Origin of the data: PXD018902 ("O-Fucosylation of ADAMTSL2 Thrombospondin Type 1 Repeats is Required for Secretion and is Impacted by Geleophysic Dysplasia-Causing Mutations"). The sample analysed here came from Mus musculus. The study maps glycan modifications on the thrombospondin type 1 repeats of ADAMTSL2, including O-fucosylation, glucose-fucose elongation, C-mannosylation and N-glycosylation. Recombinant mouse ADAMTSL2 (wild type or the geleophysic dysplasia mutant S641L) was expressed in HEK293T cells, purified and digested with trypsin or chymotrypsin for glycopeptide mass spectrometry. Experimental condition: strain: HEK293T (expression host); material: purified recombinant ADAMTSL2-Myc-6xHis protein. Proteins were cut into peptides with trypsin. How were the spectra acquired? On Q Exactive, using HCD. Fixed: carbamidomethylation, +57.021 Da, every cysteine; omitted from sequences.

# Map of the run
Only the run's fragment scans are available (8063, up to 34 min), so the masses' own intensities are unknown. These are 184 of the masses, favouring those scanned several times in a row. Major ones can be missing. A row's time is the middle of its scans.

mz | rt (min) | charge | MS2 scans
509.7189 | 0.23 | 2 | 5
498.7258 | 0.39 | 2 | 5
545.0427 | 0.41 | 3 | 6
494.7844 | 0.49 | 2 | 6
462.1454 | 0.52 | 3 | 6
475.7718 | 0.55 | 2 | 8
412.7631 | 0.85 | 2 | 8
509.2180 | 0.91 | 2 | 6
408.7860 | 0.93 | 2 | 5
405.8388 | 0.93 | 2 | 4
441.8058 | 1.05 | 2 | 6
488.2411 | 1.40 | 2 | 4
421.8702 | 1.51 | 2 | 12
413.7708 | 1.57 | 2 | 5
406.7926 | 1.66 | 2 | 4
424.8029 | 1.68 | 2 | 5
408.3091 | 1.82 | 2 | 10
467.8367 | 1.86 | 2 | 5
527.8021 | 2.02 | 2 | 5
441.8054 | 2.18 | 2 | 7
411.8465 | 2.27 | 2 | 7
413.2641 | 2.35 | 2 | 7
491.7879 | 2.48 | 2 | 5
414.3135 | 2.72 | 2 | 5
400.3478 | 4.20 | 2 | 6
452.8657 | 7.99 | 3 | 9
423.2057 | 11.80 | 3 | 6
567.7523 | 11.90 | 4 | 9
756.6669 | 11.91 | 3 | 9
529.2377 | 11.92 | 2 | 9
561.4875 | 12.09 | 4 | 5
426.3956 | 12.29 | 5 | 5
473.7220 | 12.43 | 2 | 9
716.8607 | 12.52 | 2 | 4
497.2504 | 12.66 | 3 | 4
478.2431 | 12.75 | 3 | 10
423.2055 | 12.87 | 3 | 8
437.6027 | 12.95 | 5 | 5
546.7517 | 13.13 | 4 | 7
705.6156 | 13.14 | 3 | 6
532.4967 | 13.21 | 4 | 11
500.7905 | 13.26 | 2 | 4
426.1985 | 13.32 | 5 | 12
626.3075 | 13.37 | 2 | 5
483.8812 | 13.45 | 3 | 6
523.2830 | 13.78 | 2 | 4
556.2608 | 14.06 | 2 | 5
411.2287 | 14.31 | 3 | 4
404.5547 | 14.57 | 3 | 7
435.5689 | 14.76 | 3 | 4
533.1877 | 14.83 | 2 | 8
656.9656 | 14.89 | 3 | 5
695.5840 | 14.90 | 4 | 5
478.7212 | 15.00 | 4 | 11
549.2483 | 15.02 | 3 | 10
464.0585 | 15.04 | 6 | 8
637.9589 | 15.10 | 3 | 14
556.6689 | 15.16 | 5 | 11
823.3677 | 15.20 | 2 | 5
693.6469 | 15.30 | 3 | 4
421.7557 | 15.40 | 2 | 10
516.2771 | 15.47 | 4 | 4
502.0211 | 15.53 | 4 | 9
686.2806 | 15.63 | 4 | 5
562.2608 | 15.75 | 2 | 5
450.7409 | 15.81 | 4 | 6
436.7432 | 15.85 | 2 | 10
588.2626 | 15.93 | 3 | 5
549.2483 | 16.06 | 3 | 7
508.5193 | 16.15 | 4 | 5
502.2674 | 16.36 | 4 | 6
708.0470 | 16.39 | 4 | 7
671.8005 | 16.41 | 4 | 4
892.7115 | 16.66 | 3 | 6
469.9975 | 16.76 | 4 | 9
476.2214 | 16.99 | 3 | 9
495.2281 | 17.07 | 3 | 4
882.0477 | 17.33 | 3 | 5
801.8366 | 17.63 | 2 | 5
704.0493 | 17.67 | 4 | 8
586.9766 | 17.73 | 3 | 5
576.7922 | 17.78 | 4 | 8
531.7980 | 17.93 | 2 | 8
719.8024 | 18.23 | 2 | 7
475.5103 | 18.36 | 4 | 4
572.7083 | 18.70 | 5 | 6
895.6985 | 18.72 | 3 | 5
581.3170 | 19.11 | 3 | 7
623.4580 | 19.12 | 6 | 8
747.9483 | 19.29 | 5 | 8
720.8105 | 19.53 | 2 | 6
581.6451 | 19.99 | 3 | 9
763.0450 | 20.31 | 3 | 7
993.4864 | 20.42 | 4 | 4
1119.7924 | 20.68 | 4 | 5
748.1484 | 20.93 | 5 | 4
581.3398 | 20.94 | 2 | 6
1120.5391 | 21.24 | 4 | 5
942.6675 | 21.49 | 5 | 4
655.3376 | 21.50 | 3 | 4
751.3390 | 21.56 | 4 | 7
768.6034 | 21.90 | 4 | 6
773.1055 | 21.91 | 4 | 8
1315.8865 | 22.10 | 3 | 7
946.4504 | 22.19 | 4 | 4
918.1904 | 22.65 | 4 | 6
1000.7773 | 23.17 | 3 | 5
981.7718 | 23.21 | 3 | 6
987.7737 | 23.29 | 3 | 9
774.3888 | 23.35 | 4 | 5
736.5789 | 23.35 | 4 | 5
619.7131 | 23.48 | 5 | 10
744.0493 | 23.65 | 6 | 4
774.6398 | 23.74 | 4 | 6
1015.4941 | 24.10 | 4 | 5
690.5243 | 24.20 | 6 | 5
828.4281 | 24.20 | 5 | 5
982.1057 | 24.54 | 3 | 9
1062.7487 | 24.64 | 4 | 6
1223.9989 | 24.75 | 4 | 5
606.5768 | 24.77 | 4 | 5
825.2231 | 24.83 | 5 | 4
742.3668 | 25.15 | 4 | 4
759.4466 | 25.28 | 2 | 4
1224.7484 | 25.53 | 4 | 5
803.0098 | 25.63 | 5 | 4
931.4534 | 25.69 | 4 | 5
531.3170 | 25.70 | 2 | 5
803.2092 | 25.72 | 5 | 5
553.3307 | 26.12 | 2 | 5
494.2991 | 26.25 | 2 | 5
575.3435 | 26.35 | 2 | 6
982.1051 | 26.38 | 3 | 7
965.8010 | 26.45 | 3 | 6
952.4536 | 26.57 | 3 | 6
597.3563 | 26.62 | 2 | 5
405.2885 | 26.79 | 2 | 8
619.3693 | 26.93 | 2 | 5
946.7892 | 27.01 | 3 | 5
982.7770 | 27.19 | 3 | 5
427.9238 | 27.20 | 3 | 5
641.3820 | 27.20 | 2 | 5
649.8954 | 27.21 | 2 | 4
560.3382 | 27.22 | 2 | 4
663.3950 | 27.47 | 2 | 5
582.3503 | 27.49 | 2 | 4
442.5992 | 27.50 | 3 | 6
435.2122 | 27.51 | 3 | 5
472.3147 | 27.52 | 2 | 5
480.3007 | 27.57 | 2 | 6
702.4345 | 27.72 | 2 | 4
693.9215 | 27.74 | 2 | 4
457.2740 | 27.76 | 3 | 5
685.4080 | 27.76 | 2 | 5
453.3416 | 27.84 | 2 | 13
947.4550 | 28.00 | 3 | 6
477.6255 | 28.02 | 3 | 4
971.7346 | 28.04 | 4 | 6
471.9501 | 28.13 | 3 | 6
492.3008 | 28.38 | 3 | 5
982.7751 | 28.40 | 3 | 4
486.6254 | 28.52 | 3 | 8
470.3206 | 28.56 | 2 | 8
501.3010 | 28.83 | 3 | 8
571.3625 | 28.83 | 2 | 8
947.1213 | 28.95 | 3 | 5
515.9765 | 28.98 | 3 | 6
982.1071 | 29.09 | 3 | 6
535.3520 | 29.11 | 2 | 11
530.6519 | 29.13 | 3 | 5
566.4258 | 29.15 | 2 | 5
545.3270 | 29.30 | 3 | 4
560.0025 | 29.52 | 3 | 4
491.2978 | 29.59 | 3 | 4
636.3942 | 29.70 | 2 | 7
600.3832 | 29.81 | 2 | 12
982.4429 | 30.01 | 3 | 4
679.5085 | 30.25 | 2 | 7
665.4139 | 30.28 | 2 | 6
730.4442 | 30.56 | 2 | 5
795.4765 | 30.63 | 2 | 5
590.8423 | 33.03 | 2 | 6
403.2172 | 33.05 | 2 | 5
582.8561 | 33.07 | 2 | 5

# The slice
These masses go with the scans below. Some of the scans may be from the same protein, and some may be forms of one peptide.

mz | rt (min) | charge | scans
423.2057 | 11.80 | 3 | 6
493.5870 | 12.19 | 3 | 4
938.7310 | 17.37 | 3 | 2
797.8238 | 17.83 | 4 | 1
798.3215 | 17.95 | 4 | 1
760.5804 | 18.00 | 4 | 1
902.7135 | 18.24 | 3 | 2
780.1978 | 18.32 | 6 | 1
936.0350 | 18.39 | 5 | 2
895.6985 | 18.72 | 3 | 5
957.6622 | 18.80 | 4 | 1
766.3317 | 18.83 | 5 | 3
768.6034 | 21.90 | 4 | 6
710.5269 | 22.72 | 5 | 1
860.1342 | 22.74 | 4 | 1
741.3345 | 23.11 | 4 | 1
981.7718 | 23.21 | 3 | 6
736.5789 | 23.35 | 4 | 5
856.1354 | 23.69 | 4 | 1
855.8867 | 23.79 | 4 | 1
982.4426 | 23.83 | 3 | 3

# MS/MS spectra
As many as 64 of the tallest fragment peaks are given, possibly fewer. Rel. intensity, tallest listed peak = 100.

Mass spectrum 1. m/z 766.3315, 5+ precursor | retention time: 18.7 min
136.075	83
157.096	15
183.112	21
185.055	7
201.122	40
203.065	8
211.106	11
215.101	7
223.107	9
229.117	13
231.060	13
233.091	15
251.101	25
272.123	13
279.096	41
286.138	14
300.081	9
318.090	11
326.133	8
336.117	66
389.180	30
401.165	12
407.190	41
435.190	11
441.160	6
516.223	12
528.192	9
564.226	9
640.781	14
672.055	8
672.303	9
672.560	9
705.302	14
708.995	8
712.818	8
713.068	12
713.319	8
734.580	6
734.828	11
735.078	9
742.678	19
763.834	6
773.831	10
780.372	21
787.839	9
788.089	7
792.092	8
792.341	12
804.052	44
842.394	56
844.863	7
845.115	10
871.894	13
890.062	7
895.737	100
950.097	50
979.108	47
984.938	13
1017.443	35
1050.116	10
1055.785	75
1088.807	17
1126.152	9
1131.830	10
Assigned peaks: 640.78 = y10++; 705.30 = y11++ +E; 773.83 = y12++ +H; 516.22 = y12+++; 871.89 = y14++ +PV; 984.94 = y16++ +PE; 709.00 = y17+++ +R; 742.68 = y18+++ +T; 780.37 = y19+++ +L; 804.05 = y20+++ +A; 842.39 = y21+++ +D; 895.74 = y22+++ +C; 950.10 = y23+++ +Y; 979.11 = y24+++ +S; 1017.44 = y25+++ +D; 1055.79 = y26+++ +D; 1088.81 = y27+++ +V; 1131.83 = y28+++ +E; 279.10 = b2 +YD; 336.12 = b3 +G; 435.19 = b4 +V; 564.23 = b5 +E; 272.12 = y4-NH3++; 251.10 = a2; 407.19 = a4; 157.10 = int. GV; 185.06 = int. DS-H2O; 201.12 = int. VE-CO; 203.07 = int. DS; 211.11 = int. VE-H2O; 215.10 = int. VD; 229.12 = int. VE; 231.06 = int. DD; 286.14 = int. GVE; 300.08 = int. DDS-H2O; 318.09 = int. DDS; 401.17 = int. DGVE; 136.08 = imm(Y)
Proposed peptides: {"YDGVEVDDSYCDALTRPEPVHEFCAGRECQPR": "99%"}
From: ADAMTS-like protein 2 (Adamtsl2, Q7TSK7)

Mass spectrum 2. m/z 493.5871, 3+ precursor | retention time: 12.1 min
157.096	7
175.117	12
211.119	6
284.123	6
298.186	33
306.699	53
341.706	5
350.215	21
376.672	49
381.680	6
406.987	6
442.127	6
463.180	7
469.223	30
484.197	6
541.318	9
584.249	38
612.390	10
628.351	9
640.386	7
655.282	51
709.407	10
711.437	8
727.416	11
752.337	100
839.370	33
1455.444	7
Assigned peaks: 175.12 = y1 +R; 469.22 = y3 +MY; 584.25 = y4 +D; 655.28 = y5 +A; 752.34 = y6 +P; 376.67 = y6++; 839.37 = y7 +S; 541.32 = b5; 640.39 = b6 +V; 727.42 = b7 +S; 211.12 = b2-NH3; 709.41 = b7-H2O; 612.39 = a6; 157.10 = int. GV; 284.12 = int. PAD
Proposed peptides: {"ARKQGVSPADMYR": "99%"}
From: ADAMTS-like protein 2 (Adamtsl2, Q7TSK7)

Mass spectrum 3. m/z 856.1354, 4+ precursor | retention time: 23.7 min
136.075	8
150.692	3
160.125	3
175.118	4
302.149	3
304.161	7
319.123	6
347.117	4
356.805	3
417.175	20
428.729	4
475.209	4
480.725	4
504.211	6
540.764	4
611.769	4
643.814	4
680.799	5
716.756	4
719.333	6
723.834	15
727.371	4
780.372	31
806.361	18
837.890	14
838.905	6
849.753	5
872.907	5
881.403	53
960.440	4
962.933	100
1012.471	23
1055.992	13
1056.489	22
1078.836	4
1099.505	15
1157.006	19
Assigned peaks: 175.12 = y1 +R; 304.16 = y2 +E; 428.73 = y7++; 643.81 = y11++; 723.83 = y12++ +C; 780.37 = y13++ +L; 837.89 = y14++ +D; 881.40 = y15++ +S; 962.93 = y16++ +Y; 1012.47 = y17++ +V; 1055.99 = y18++ +S; 1099.51 = y19++ +S; 1157.01 = y20++ +D; 347.12 = b2 +CW; 475.21 = b3 +K; 719.33 = b5 +ML; 806.36 = b6 +S; 960.44 = b8 +PG; 480.73 = b8++; 611.77 = b10++ +FD; 319.12 = a2; 302.15 = int. PGF; 417.18 = int. PGFD; 136.08 = imm(Y); 1056.49 = y18++ isotope
Proposed peptides: {"CWKMLSPGFDSSVYSDLCEATEAVRPEER isolated at M+2": "99%"}
From: ADAMTS-like protein 2 (Adamtsl2, Q7TSK7)

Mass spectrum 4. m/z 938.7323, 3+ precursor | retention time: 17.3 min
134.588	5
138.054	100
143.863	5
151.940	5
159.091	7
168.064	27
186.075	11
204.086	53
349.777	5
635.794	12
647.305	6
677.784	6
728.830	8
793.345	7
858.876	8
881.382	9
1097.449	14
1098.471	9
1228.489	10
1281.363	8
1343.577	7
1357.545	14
Assigned peaks: 881.38 = y7; 1097.45 = y9 +SE; 1228.49 = y10 +M; 1357.55 = y11 +E; 635.79 = b11++; 728.83 = b12++ +W; 793.35 = b13++ +E; 858.88 = b14++ +M; 159.09 = imm(W)
Proposed peptides: {"KTCRNPACGPQWEMSEWSECTAK isolated at M+1": "60%"}
From: ADAMTS-like protein 2 (Adamtsl2, Q7TSK7), if the peptide is right

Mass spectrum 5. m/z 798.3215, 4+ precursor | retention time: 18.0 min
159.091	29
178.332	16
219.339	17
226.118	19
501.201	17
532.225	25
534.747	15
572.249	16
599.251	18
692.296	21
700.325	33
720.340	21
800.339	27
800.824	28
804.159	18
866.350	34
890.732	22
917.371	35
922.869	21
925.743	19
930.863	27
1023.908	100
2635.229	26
Assigned peaks: 720.34 = y6; 599.25 = y10++; 692.30 = y11++ +W; 800.34 = y13++ +SE; 532.23 = b4; 700.33 = b6 +PA; 917.37 = b8 +CG; 159.09 = imm(W)
Proposed peptides: {"TCRNPACGPQ(deam)WEMSEWSECTAKCGER isolated at M+2": "55%", "TCRNPACGPQWEMSEWSECTAKCGER isolated at M+3": "30%"}
From: ADAMTS-like protein 2 (Adamtsl2, Q7TSK7)

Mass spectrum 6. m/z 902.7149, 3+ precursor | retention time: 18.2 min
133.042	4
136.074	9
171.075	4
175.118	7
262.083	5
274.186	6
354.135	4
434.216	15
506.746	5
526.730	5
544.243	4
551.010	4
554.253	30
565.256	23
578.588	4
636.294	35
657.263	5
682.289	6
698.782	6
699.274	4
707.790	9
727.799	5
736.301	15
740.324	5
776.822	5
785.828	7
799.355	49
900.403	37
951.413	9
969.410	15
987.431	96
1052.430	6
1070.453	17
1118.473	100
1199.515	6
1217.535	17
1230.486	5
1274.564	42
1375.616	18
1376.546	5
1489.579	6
Assigned peaks: 175.12 = y1 +R; 274.19 = y2 +V; 434.22 = y3 +C; 565.26 = y4 +M; 636.29 = y5 +A; 799.36 = y6 +Y; 900.40 = y7 +T; 987.43 = y8 +S; 1118.47 = y9 +M; 1217.54 = y10 +V; 1274.56 = y11 +G; 1375.62 = y12 +T; 554.25 = b5; 969.41 = b9; 1070.45 = b10 +T; 1230.49 = b11 +C; 526.73 = b10-H2O++; 657.26 = b12-H2O++; 707.79 = b13-H2O++; 736.30 = b14-H2O++; 785.83 = b15-H2O++; 262.08 = int. TC; 133.04 = imm(C(cam)); 136.07 = imm(Y)
Proposed peptides: {"LSSHEPCSATCTTGVMSTYAMCVR": "99%"}
From: ADAMTS-like protein 2 (Adamtsl2, Q7TSK7)

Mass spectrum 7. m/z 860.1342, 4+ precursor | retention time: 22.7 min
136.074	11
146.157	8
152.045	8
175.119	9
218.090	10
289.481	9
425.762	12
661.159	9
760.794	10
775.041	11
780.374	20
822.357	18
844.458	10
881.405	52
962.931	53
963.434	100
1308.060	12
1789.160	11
Assigned peaks: 175.12 = y1 +R; 780.37 = y13++; 881.41 = y15++ +SD; 962.93 = y16++ +Y; 822.36 = b6; 136.07 = imm(Y); 963.43 = y16++ isotope
Proposed peptides: {"CWKM(ox)LSPGFDSSVYSDLCEATEAVRPEER isolated at M+2": "60%"}
From: ADAMTS-like protein 2 (Adamtsl2, Q7TSK7), if the peptide is right

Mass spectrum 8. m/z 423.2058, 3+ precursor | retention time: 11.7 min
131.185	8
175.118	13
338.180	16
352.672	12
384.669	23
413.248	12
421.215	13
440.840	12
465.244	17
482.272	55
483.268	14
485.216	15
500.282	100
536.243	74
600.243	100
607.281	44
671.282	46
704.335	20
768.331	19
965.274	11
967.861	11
Assigned peaks: 175.12 = y1 +R; 338.18 = y2 +Y; 485.22 = y3 +M(ox); 600.24 = y4 +D; 671.28 = y5 +A; 768.33 = y6 +P; 384.67 = y6++; 413.25 = b4; 500.28 = b5 +S; 421.22 = y3-CH4SO; 536.24 = y4-CH4SO; 607.28 = y5-CH4SO; 704.34 = y6-CH4SO; 352.67 = y6-CH4SO++; 482.27 = b5-H2O
Proposed peptides: {"KQGVSPADM(ox)YR": "99%"}
From: ADAMTS-like protein 2 (Adamtsl2, Q7TSK7)

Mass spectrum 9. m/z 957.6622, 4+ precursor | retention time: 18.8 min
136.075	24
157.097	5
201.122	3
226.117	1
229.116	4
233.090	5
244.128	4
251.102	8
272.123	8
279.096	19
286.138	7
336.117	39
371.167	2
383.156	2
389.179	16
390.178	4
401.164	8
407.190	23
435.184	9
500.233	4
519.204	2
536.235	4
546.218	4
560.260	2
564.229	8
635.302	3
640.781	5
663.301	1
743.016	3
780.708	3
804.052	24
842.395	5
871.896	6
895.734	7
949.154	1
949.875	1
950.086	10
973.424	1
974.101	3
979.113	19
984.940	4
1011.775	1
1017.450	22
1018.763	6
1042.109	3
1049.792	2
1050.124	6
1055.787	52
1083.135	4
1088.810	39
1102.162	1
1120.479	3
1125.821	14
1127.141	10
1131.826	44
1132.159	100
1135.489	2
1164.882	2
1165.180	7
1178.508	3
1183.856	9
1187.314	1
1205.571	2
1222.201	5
Same neutral mass as scan 1, in a different charge state and at about the same time. Recurring here: scan 1's y21+++, y22+++, y23+++, y24+++, y25+++, y26+++, y27+++ and y28+++.
Assigned peaks: 560.26 = y4; 640.78 = y10++; 871.90 = y14++; 984.94 = y16++ +PE; 1205.57 = y20++; 804.05 = y20+++; 842.40 = y21+++ +D; 895.73 = y22+++ +C; 950.09 = y23+++ +Y; 979.11 = y24+++ +S; 1017.45 = y25+++ +D; 1055.79 = y26+++ +D; 1088.81 = y27+++ +V; 1131.83 = y28+++ +E; 1183.86 = y30+++ +GV; 1222.20 = y31+++ +D; 279.10 = b2 +YD; 336.12 = b3 +G; 435.18 = b4 +V; 564.23 = b5 +E; 663.30 = b6 +V; 272.12 = y4-NH3++; 546.22 = b5-H2O; 251.10 = a2; 407.19 = a4; 536.24 = a5; 635.30 = a6; 157.10 = int. GV; 201.12 = int. VE-CO; 226.12 = int. QP; 229.12 = int. VE; 286.14 = int. GVE; 401.16 = int. DGVE; 136.08 = imm(Y); 1132.16 = y28+++ isotope
Proposed peptides: {"YDGVEVDDSYCDALTRPEPVHEFCAGRECQPR": "99%"}
From: ADAMTS-like protein 2 (Adamtsl2, Q7TSK7)

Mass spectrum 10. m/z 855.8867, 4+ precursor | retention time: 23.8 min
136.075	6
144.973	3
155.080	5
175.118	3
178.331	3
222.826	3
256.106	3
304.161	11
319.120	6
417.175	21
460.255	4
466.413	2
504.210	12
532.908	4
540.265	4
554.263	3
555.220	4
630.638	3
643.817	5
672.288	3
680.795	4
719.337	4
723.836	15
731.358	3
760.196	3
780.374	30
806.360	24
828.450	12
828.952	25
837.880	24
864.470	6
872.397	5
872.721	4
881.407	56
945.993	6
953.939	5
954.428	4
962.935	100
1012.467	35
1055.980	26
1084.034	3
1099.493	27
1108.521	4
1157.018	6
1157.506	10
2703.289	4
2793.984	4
Assigned peaks: 175.12 = y1 +R; 304.16 = y2 +E; 643.82 = y11++; 723.84 = y12++ +C; 780.37 = y13++ +L; 837.88 = y14++ +D; 881.41 = y15++ +S; 962.94 = y16++ +Y; 1012.47 = y17++ +V; 1055.98 = y18++ +S; 1099.49 = y19++ +S; 1157.02 = y20++ +D; 719.34 = b5; 806.36 = b6 +S; 554.26 = b9++ +PGF; 872.40 = y15-H2O++; 953.94 = y16-H2O++; 954.43 = y16-NH3++; 319.12 = a2; 155.08 = int. PG; 417.18 = int. PGFD; 460.26 = int. KMLS; 504.21 = int. PGFDS; 136.08 = imm(Y)
Proposed peptides: {"CWKMLSPGFDSSVYSDLCEATEAVRPEER isolated at M+1": "99%"}
From: ADAMTS-like protein 2 (Adamtsl2, Q7TSK7)

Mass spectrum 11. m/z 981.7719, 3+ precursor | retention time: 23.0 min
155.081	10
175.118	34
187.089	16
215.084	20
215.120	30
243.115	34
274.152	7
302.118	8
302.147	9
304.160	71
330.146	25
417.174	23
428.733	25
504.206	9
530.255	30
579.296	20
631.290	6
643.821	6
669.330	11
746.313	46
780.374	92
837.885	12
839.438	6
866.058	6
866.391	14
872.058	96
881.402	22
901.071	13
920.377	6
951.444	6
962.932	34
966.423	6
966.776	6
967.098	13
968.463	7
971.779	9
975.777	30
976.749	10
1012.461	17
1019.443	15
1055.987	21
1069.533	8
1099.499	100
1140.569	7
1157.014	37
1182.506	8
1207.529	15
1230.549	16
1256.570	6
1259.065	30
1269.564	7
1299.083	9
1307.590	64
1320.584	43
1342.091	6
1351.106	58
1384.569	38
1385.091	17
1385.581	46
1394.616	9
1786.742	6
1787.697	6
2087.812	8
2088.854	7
Assigned peaks: 175.12 = y1 +R; 304.16 = y2 +E; 530.26 = y4 +PE; 428.73 = y7++ +AVR; 579.30 = y10++ +ATE; 643.82 = y11++ +E; 780.37 = y13++ +LC; 837.89 = y14++ +D; 881.40 = y15++ +S; 962.93 = y16++ +Y; 1012.46 = y17++ +V; 1055.99 = y18++ +S; 1099.50 = y19++ +S; 1157.01 = y20++ +D; 1230.55 = y21++ +F; 1259.07 = y22++ +G; 1307.59 = y23++ +P; 872.06 = y23+++; 1342.09 = y24++ +S(-h2o); 330.15 = b3 +M(ox)LS(-h2o); 631.29 = b6 +PGF; 746.31 = b7 +D; 920.38 = b9 +SS; 1019.44 = b10 +V; 1182.51 = b11 +Y; 1384.57 = b13 +SD; 1207.53 = b22++; 1320.58 = b24++ +PE; 1385.09 = b25++ +E; 669.33 = y5-NH3; 839.44 = y7-NH3; 968.46 = y8-NH3; 1069.53 = y9-NH3; 1140.57 = y10-NH3; 1299.08 = y23-NH3++; 243.12 = b2-H2O; 302.15 = a3; 975.78 = parent-H2O+++; 155.08 = int. PG; 417.17 = int. PGFD; 504.21 = int. PGFDS; 1385.58 = b25++ isotope
Proposed peptides: {"M(ox)LS(-h2o)PGFDSSVYSDLCEATEAVRPEER": "30%"}
From: ADAMTS-like protein 2 (Adamtsl2, Q7TSK7), if the peptide is right

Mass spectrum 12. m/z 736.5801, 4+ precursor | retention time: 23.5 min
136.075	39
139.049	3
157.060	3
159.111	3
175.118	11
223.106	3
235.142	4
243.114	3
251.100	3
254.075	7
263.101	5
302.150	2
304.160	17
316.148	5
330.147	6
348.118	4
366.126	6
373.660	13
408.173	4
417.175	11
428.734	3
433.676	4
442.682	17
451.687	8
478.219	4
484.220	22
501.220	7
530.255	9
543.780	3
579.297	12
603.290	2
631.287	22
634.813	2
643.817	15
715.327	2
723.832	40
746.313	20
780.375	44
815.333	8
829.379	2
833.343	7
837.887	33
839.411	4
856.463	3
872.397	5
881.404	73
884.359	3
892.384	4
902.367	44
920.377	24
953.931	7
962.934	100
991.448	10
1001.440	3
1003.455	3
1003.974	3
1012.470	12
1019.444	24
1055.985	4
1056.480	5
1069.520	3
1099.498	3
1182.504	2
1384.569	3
Assigned peaks: 175.12 = y1 +R; 304.16 = y2 +E; 530.26 = y4 +PE; 856.46 = y7 +AVR; 428.73 = y7++; 543.78 = y9++ +TE; 579.30 = y10++ +A; 643.82 = y11++ +E; 723.83 = y12++ +C; 780.38 = y13++ +L; 837.89 = y14++ +D; 881.40 = y15++ +S; 962.93 = y16++ +Y; 1012.47 = y17++ +V; 1055.99 = y18++ +S; 1099.50 = y19++ +S; 330.15 = b3 +M(ox)LS(-h2o); 484.22 = b5 +PG; 631.29 = b6 +F; 746.31 = b7 +D; 833.34 = b8 +S; 920.38 = b9 +S; 1019.44 = b10 +V; 1182.50 = b11 +Y; 1384.57 = b13 +SD; 1069.52 = y9-NH3; 634.81 = y11-H2O++; 829.38 = y14-NH3++; 872.40 = y15-H2O++; 953.93 = y16-H2O++; 1003.46 = y17-H2O++; 243.11 = b2-H2O; 815.33 = b8-H2O; 902.37 = b9-H2O; 1001.44 = b10-H2O; 302.15 = a3; 603.29 = a6; 892.38 = a9; 991.45 = a10; 223.11 = int. YS-CO; 251.10 = int. YS; 263.10 = int. FD; 316.15 = int. SDL; 348.12 = int. YSD-H2O; 366.13 = int. YSD; 417.18 = int. PGFD; 136.08 = imm(Y); 1056.48 = y18++ isotope
Proposed peptides: {"M(ox)LS(-h2o)PGFDSSVYSDLCEATEAVRPEER": "75%"}
From: ADAMTS-like protein 2 (Adamtsl2, Q7TSK7), if the peptide is right

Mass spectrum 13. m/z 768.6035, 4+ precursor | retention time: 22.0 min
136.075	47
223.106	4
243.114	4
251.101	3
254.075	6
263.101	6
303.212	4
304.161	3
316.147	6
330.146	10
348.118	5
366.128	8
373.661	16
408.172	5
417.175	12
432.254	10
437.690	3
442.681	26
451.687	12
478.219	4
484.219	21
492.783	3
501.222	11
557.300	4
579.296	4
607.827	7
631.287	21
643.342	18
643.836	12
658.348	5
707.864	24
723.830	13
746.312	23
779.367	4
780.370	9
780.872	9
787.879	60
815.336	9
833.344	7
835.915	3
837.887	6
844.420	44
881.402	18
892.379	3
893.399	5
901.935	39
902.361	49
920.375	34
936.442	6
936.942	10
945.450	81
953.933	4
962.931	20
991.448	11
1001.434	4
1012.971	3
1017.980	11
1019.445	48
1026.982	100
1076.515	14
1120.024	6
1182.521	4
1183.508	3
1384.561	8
Assigned peaks: 303.21 = y2 +RK; 432.25 = y3 +E; 658.35 = y5 +PE; 492.78 = y8++ +AVR; 557.30 = y9++ +E; 607.83 = y10++ +T; 643.34 = y11++ +A; 707.86 = y12++ +E; 787.88 = y13++ +C; 844.42 = y14++ +L; 901.94 = y15++ +D; 945.45 = y16++ +S; 1026.98 = y17++ +Y; 1076.52 = y18++ +V; 1120.02 = y19++ +S; 330.15 = b3 +M(ox)LS(-h2o); 484.22 = b5 +PG; 631.29 = b6 +F; 746.31 = b7 +D; 833.34 = b8 +S; 920.38 = b9 +S; 1019.45 = b10 +V; 1384.56 = b13 +YSD; 779.37 = y13-NH3++; 835.92 = y14-NH3++; 936.44 = y16-H2O++; 936.94 = y16-NH3++; 1017.98 = y17-H2O++; 243.11 = b2-H2O; 815.34 = b8-H2O; 902.36 = b9-H2O; 1001.43 = b10-H2O; 892.38 = a9; 991.45 = a10; 223.11 = int. YS-CO; 251.10 = int. YS; 263.10 = int. FD; 316.15 = int. SDL; 348.12 = int. YSD-H2O; 366.13 = int. YSD; 417.18 = int. PGFD; 136.08 = imm(Y)
Proposed peptides: {"M(ox)LS(-h2o)PGFDSSVYSDLCEATEAVRPEERK": "70%"}
From: ADAMTS-like protein 2 (Adamtsl2, Q7TSK7), if the peptide is right

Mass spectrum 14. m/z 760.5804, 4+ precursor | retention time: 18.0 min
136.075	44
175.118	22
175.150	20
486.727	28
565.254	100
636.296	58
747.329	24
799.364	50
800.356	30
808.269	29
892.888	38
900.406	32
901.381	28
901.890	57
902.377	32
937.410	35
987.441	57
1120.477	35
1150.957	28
Assigned peaks: 175.12 = y1 +R; 565.25 = y4 +MCV; 636.30 = y5 +A; 799.36 = y6 +Y; 900.41 = y7 +T; 987.44 = y8 +S; 902.38 = b16++; 136.08 = imm(Y)
Proposed peptides: {"WKLSSHEPCSATCTTGVM(ox)STYAMCVR isolated at M+3": "90%"}
From: ADAMTS-like protein 2 (Adamtsl2, Q7TSK7)

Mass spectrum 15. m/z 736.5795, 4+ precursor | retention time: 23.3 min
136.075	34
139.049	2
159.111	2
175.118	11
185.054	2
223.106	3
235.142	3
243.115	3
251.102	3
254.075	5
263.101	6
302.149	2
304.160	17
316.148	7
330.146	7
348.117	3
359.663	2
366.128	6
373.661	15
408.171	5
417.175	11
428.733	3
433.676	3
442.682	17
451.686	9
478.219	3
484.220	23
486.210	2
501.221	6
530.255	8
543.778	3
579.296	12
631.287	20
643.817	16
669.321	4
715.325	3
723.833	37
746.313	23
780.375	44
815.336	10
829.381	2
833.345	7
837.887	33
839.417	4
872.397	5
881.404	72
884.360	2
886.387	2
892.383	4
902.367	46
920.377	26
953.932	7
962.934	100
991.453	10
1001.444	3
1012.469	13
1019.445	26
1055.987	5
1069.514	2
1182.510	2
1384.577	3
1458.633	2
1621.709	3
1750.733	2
Assigned peaks: 175.12 = y1 +R; 304.16 = y2 +E; 530.26 = y4 +PE; 428.73 = y7++ +AVR; 543.78 = y9++ +TE; 579.30 = y10++ +A; 643.82 = y11++ +E; 723.83 = y12++ +C; 780.38 = y13++ +L; 837.89 = y14++ +D; 881.40 = y15++ +S; 962.93 = y16++ +Y; 1012.47 = y17++ +V; 1055.99 = y18++ +S; 330.15 = b3 +M(ox)LS(-h2o); 484.22 = b5 +PG; 631.29 = b6 +F; 746.31 = b7 +D; 833.35 = b8 +S; 920.38 = b9 +S; 1019.45 = b10 +V; 1182.51 = b11 +Y; 1384.58 = b13 +SD; 1069.51 = y9-NH3; 715.33 = y12-NH3++; 829.38 = y14-NH3++; 872.40 = y15-H2O++; 953.93 = y16-H2O++; 243.12 = b2-H2O; 815.34 = b8-H2O; 902.37 = b9-H2O; 1001.44 = b10-H2O; 302.15 = a3; 892.38 = a9; 991.45 = a10; 223.11 = int. YS-CO; 251.10 = int. YS; 263.10 = int. FD; 316.15 = int. SDL; 348.12 = int. YSD-H2O; 366.13 = int. YSD; 417.18 = int. PGFD; 136.08 = imm(Y)
Proposed peptides: {"M(ox)LS(-h2o)PGFDSSVYSDLCEATEAVRPEER": "75%"}
From: ADAMTS-like protein 2 (Adamtsl2, Q7TSK7), if the peptide is right

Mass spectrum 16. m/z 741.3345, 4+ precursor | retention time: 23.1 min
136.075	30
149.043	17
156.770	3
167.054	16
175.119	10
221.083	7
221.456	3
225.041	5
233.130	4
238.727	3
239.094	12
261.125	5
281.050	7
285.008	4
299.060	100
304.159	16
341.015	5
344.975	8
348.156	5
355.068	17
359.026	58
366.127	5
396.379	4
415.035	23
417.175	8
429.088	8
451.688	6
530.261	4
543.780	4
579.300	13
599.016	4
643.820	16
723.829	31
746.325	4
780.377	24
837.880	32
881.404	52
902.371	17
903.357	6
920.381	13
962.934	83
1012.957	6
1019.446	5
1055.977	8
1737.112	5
Assigned peaks: 175.12 = y1 +R; 304.16 = y2 +E; 530.26 = y4 +PE; 543.78 = y9++; 579.30 = y10++ +A; 643.82 = y11++ +E; 723.83 = y12++ +C; 780.38 = y13++ +L; 837.88 = y14++ +D; 881.40 = y15++ +S; 962.93 = y16++ +Y; 1055.98 = y18++ +SV; 261.13 = b2 +M(ox)L; 348.16 = b3 +S; 746.33 = b7-H2O; 920.38 = b9-H2O; 1019.45 = b10-H2O; 233.13 = a2; 366.13 = int. YSD; 417.18 = int. PGFD; 136.08 = imm(Y)
Proposed peptides: {"M(ox)LSPGFDSSVYSDLCEATEAVRPEER isolated at M+1": "99%"}
From: ADAMTS-like protein 2 (Adamtsl2, Q7TSK7)

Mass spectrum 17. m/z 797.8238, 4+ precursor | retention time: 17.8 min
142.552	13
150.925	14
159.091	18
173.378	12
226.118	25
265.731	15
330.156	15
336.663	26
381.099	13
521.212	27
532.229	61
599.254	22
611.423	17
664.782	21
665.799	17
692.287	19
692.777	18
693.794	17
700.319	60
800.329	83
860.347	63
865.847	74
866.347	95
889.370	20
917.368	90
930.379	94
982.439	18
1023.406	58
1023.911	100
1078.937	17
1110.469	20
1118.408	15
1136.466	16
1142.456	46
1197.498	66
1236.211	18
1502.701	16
Assigned peaks: 521.21 = y4; 1110.47 = y9; 1197.50 = y10 +S; 599.25 = y10++; 692.29 = y11++ +W; 800.33 = y13++ +SE; 865.85 = y14++ +M; 930.38 = y15++ +E; 1023.41 = y16++ +W; 532.23 = b4; 700.32 = b6 +PA; 860.35 = b7 +C; 917.37 = b8 +G; 664.78 = b11++ +PQW; 889.37 = a8; 226.12 = int. PQ; 159.09 = imm(W); 866.35 = y14++ isotope; 1023.91 = y16++ isotope
Proposed peptides: {"TCRNPACGPQWEMSEWSECTAKCGER isolated at M+1": "90%"}
From: ADAMTS-like protein 2 (Adamtsl2, Q7TSK7)

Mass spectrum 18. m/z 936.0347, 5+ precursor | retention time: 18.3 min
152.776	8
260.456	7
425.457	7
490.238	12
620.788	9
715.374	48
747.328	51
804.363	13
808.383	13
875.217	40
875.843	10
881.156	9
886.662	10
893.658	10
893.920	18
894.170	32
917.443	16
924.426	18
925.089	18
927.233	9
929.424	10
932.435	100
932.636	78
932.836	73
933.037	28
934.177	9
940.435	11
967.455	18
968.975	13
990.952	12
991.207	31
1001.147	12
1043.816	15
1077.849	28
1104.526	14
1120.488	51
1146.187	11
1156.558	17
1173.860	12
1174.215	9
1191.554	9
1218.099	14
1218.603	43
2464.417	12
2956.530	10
Assigned peaks: 490.24 = y3 +WER; 804.36 = y6 +AQD; 917.44 = y7 +L; 620.79 = y9++ +HW; 1120.49 = y18++; 747.33 = y18+++; 924.43 = y23+++; 1043.82 = y26+++ +ETK; 715.37 = b7; 1156.56 = b11; 1218.10 = b22++; 1218.60 = b22++ isotope
Proposed peptides: {"TSDGRVVPESQCQTETKPLAIHPCGDKNCPAHWLAQDWER isolated at M+2": "60%"}
From: ADAMTS-like protein 2 (Adamtsl2, Q7TSK7), if the peptide is right

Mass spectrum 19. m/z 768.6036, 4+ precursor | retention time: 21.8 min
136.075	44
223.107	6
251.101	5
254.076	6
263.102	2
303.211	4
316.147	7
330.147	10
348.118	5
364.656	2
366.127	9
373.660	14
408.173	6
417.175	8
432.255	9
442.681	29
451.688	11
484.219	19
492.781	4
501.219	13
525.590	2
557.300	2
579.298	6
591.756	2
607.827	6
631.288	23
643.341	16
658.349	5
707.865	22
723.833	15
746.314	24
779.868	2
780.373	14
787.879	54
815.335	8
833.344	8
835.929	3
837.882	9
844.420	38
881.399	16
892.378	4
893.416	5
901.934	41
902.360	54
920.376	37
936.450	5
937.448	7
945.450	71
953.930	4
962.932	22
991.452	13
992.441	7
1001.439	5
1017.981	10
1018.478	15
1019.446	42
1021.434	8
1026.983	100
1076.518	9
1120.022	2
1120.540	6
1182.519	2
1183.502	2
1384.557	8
Assigned peaks: 303.21 = y2 +RK; 432.26 = y3 +E; 658.35 = y5 +PE; 492.78 = y8++ +AVR; 557.30 = y9++ +E; 607.83 = y10++ +T; 643.34 = y11++ +A; 707.87 = y12++ +E; 787.88 = y13++ +C; 525.59 = y13+++; 844.42 = y14++ +L; 901.93 = y15++ +D; 945.45 = y16++ +S; 1026.98 = y17++ +Y; 1076.52 = y18++ +V; 1120.02 = y19++ +S; 330.15 = b3 +M(ox)LS(-h2o); 484.22 = b5 +PG; 631.29 = b6 +F; 746.31 = b7 +D; 833.34 = b8 +S; 920.38 = b9 +S; 1019.45 = b10 +V; 1182.52 = b11 +Y; 1384.56 = b13 +SD; 893.42 = y15-NH3++; 936.45 = y16-H2O++; 1017.98 = y17-H2O++; 815.34 = b8-H2O; 902.36 = b9-H2O; 1001.44 = b10-H2O; 892.38 = a9; 991.45 = a10; 223.11 = int. YS-CO; 251.10 = int. YS; 263.10 = int. FD; 316.15 = int. SDL; 348.12 = int. YSD-H2O; 366.13 = int. YSD; 417.18 = int. PGFD; 136.08 = imm(Y); 1018.48 = y17-H2O++ isotope
Proposed peptides: {"M(ox)LS(-h2o)PGFDSSVYSDLCEATEAVRPEERK": "85%"}
From: ADAMTS-like protein 2 (Adamtsl2, Q7TSK7)

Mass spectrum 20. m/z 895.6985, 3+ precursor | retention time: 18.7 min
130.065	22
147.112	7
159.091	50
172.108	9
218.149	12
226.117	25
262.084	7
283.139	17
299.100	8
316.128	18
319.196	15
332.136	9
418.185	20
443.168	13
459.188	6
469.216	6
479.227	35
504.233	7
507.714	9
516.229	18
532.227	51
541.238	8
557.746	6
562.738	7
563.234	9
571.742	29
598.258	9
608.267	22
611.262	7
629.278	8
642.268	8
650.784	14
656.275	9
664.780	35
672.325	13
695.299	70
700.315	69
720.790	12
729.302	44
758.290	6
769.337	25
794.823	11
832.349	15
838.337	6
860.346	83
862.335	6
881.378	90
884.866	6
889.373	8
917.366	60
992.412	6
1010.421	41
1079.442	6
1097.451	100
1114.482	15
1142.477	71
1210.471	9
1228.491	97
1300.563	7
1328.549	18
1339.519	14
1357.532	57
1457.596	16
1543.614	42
Assigned peaks: 147.11 = y1 +K; 218.15 = y2 +A; 319.20 = y3 +T; 479.23 = y4 +C; 608.27 = y5 +E; 695.30 = y6 +S; 881.38 = y7 +W; 1010.42 = y8 +E; 1097.45 = y9 +S; 1228.49 = y10 +M; 1357.53 = y11 +E; 1543.61 = y12 +W; 884.87 = y14++ +PQ; 262.08 = b2 +TC; 418.19 = b3 +R; 532.23 = b4 +N; 629.28 = b5 +P; 700.32 = b6 +A; 860.35 = b7 +C; 917.37 = b8 +G; 459.19 = b8++; 507.71 = b9++ +P; 1142.48 = b10 +Q; 571.74 = b10++; 1328.55 = b11 +W; 664.78 = b11++; 1457.60 = b12 +E; 729.30 = b12++; 794.82 = b13++ +M; 838.34 = b14++ +S; 992.41 = y8-H2O; 1079.44 = y9-H2O; 1210.47 = y10-H2O; 1339.52 = y11-H2O; 562.74 = b10-H2O++; 563.23 = b10-NH3++; 656.28 = b11-NH3++; 720.79 = b12-NH3++; 504.23 = a4; 672.33 = a6; 832.35 = a7; 889.37 = a8; 1114.48 = a10; 1300.56 = a11; 226.12 = int. PQ; 283.14 = int. NPA; 316.13 = int. WE; 443.17 = int. NPAC; 469.22 = int. GPQW; 541.24 = int. PQWE; 611.26 = int. PACGPQ; 159.09 = imm(W)
Proposed peptides: {"TCRNPACGPQWEMSEWSECTAK": "99%"}
From: ADAMTS-like protein 2 (Adamtsl2, Q7TSK7)

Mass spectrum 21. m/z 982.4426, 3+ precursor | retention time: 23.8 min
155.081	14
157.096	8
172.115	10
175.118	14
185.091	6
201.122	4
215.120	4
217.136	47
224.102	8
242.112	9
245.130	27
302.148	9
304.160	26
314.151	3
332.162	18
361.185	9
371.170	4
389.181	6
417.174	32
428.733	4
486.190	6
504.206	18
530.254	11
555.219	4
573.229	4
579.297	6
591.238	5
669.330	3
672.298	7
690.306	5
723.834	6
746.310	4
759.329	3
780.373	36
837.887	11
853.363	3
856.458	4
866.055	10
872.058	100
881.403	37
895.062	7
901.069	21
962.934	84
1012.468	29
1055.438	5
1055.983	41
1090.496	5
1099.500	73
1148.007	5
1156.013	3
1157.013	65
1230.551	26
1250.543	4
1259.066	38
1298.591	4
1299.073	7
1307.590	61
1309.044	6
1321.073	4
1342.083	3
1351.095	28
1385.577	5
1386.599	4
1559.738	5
Assigned peaks: 175.12 = y1 +R; 304.16 = y2 +E; 530.25 = y4 +PE; 856.46 = y7 +AVR; 428.73 = y7++; 579.30 = y10++ +ATE; 723.83 = y12++ +CE; 1559.74 = y13 +L; 780.37 = y13++; 837.89 = y14++ +D; 881.40 = y15++ +S; 962.93 = y16++ +Y; 1012.47 = y17++ +V; 1055.98 = y18++ +S; 1099.50 = y19++ +S; 1157.01 = y20++ +D; 1230.55 = y21++ +F; 1259.07 = y22++ +G; 1307.59 = y23++ +P; 872.06 = y23+++; 1351.10 = y24++ +S; 901.07 = y24+++; 245.13 = b2 +ML; 332.16 = b3 +S; 669.33 = y5-NH3; 1090.50 = y19-H2O++; 1148.01 = y20-H2O++; 1250.54 = y22-NH3++; 1299.07 = y23-NH3++; 1342.08 = y24-H2O++; 314.15 = b3-H2O; 217.14 = a2; 155.08 = int. PG; 157.10 = int. SP-CO; 185.09 = int. SP; 201.12 = int. LS; 224.10 = int. SPG-H2O; 242.11 = int. SPG; 302.15 = int. PGF; 389.18 = int. SPGF; 417.17 = int. PGFD; 504.21 = int. PGFDS; 591.24 = int. PGFDSS
Proposed peptides: {"MLSPGFDSSVYSDLCEATEAVRPEER": "99%"}
From: ADAMTS-like protein 2 (Adamtsl2, Q7TSK7)

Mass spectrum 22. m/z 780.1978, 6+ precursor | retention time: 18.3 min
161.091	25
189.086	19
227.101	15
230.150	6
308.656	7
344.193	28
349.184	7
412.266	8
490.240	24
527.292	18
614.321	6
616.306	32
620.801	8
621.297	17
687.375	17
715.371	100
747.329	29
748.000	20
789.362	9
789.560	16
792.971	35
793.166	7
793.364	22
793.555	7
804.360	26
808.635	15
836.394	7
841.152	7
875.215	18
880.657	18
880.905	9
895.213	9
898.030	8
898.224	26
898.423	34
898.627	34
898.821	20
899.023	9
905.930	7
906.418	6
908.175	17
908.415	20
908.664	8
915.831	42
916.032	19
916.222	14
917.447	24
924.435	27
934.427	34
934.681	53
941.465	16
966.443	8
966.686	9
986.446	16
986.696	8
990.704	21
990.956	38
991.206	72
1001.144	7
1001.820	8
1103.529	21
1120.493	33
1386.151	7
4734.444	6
Assigned peaks: 490.24 = y3 +WER; 804.36 = y6 +AQD; 917.45 = y7 +L; 1103.53 = y8 +W; 620.80 = y9++ +H; 905.93 = y14++; 1120.49 = y18++; 747.33 = y18+++; 1386.15 = y23++; 924.44 = y23+++; 189.09 = b2 +TS; 616.31 = b6; 308.66 = b6++; 715.37 = b7 +V; 941.47 = b9 +PE; 349.18 = b7-H2O++; 161.09 = a2; 687.38 = a7; 412.27 = int. GRVV; 621.30 = y9++ isotope
Proposed peptides: {"TSDGRVVPESQCQTETKPLAIHPCGDKNCPAHWLAQDWER isolated at M+2": "85%"}
From: ADAMTS-like protein 2 (Adamtsl2, Q7TSK7)

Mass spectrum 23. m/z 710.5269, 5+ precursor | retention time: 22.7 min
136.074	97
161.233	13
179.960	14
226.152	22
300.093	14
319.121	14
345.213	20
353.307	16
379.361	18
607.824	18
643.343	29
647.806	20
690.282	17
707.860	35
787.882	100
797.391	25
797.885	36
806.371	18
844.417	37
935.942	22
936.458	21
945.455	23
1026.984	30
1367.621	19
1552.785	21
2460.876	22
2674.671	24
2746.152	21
Assigned peaks: 607.82 = y10++; 643.34 = y11++ +A; 707.86 = y12++ +E; 787.88 = y13++ +C; 844.42 = y14++ +L; 945.46 = y16++ +SD; 1026.98 = y17++ +Y; 806.37 = b6; 1367.62 = b24++; 936.46 = y16-H2O++; 690.28 = b12-NH3++; 319.12 = a2; 136.07 = imm(Y)
Proposed peptides: {"CWKMLSPGFDSSVYSDLCEATEAVRPEERK isolated at M+1": "90%"}
From: ADAMTS-like protein 2 (Adamtsl2, Q7TSK7)

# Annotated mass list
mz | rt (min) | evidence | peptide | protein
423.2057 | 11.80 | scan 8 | KQGVSPADM(ox)YR | Adamtsl2
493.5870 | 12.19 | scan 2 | ARKQGVSPADMYR | Adamtsl2
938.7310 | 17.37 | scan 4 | KTCRNPACGPQWEMSEWSECTAK isolated at M+1 (uncertain) | Adamtsl2, if the peptide is right
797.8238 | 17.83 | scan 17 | TCRNPACGPQWEMSEWSECTAKCGER isolated at M+1 | Adamtsl2
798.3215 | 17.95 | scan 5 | TCRNPACGPQ(deam)WEMSEWSECTAKCGER isolated at M+2 (uncertain) | Adamtsl2
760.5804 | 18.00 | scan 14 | WKLSSHEPCSATCTTGVM(ox)STYAMCVR isolated at M+3 | Adamtsl2
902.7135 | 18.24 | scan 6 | LSSHEPCSATCTTGVMSTYAMCVR | Adamtsl2
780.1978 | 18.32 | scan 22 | TSDGRVVPESQCQTETKPLAIHPCGDKNCPAHWLAQDWER isolated at M+2 | Adamtsl2
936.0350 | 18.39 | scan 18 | TSDGRVVPESQCQTETKPLAIHPCGDKNCPAHWLAQDWER isolated at M+2 (uncertain) | Adamtsl2, if the peptide is right
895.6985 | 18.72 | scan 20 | TCRNPACGPQWEMSEWSECTAK | Adamtsl2
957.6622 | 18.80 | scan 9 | YDGVEVDDSYCDALTRPEPVHEFCAGRECQPR | Adamtsl2
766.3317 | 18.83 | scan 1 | YDGVEVDDSYCDALTRPEPVHEFCAGRECQPR | Adamtsl2
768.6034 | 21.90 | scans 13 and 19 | M(ox)LS(-h2o)PGFDSSVYSDLCEATEAVRPEERK | Adamtsl2
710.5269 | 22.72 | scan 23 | CWKMLSPGFDSSVYSDLCEATEAVRPEERK isolated at M+1 | Adamtsl2
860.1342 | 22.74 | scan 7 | CWKM(ox)LSPGFDSSVYSDLCEATEAVRPEER isolated at M+2 (uncertain) | Adamtsl2, if the peptide is right
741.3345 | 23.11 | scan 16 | M(ox)LSPGFDSSVYSDLCEATEAVRPEER isolated at M+1 | Adamtsl2
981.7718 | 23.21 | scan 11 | M(ox)LS(-h2o)PGFDSSVYSDLCEATEAVRPEER (only a guess) | Adamtsl2, if the peptide is right
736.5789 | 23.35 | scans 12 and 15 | M(ox)LS(-h2o)PGFDSSVYSDLCEATEAVRPEER (uncertain) | Adamtsl2, if the peptide is right
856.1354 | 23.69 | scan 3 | CWKMLSPGFDSSVYSDLCEATEAVRPEER isolated at M+2 | Adamtsl2
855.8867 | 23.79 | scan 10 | CWKMLSPGFDSSVYSDLCEATEAVRPEER isolated at M+1 | Adamtsl2
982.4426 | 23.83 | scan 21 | MLSPGFDSSVYSDLCEATEAVRPEER | Adamtsl2

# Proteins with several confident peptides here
- Scans 1, 2, 3, 5, 6, 8, 9, 10, 14, 16, 17, 19, 20, 21, 22 and 23: 12 peptides of ADAMTS-like protein 2 (Adamtsl2, Q7TSK7). These scans cover residues 561-631, 655-710 and 772-811 of its 957 residues. Scans 4, 7, 11, 12, 13, 15 and 18 may belong here too.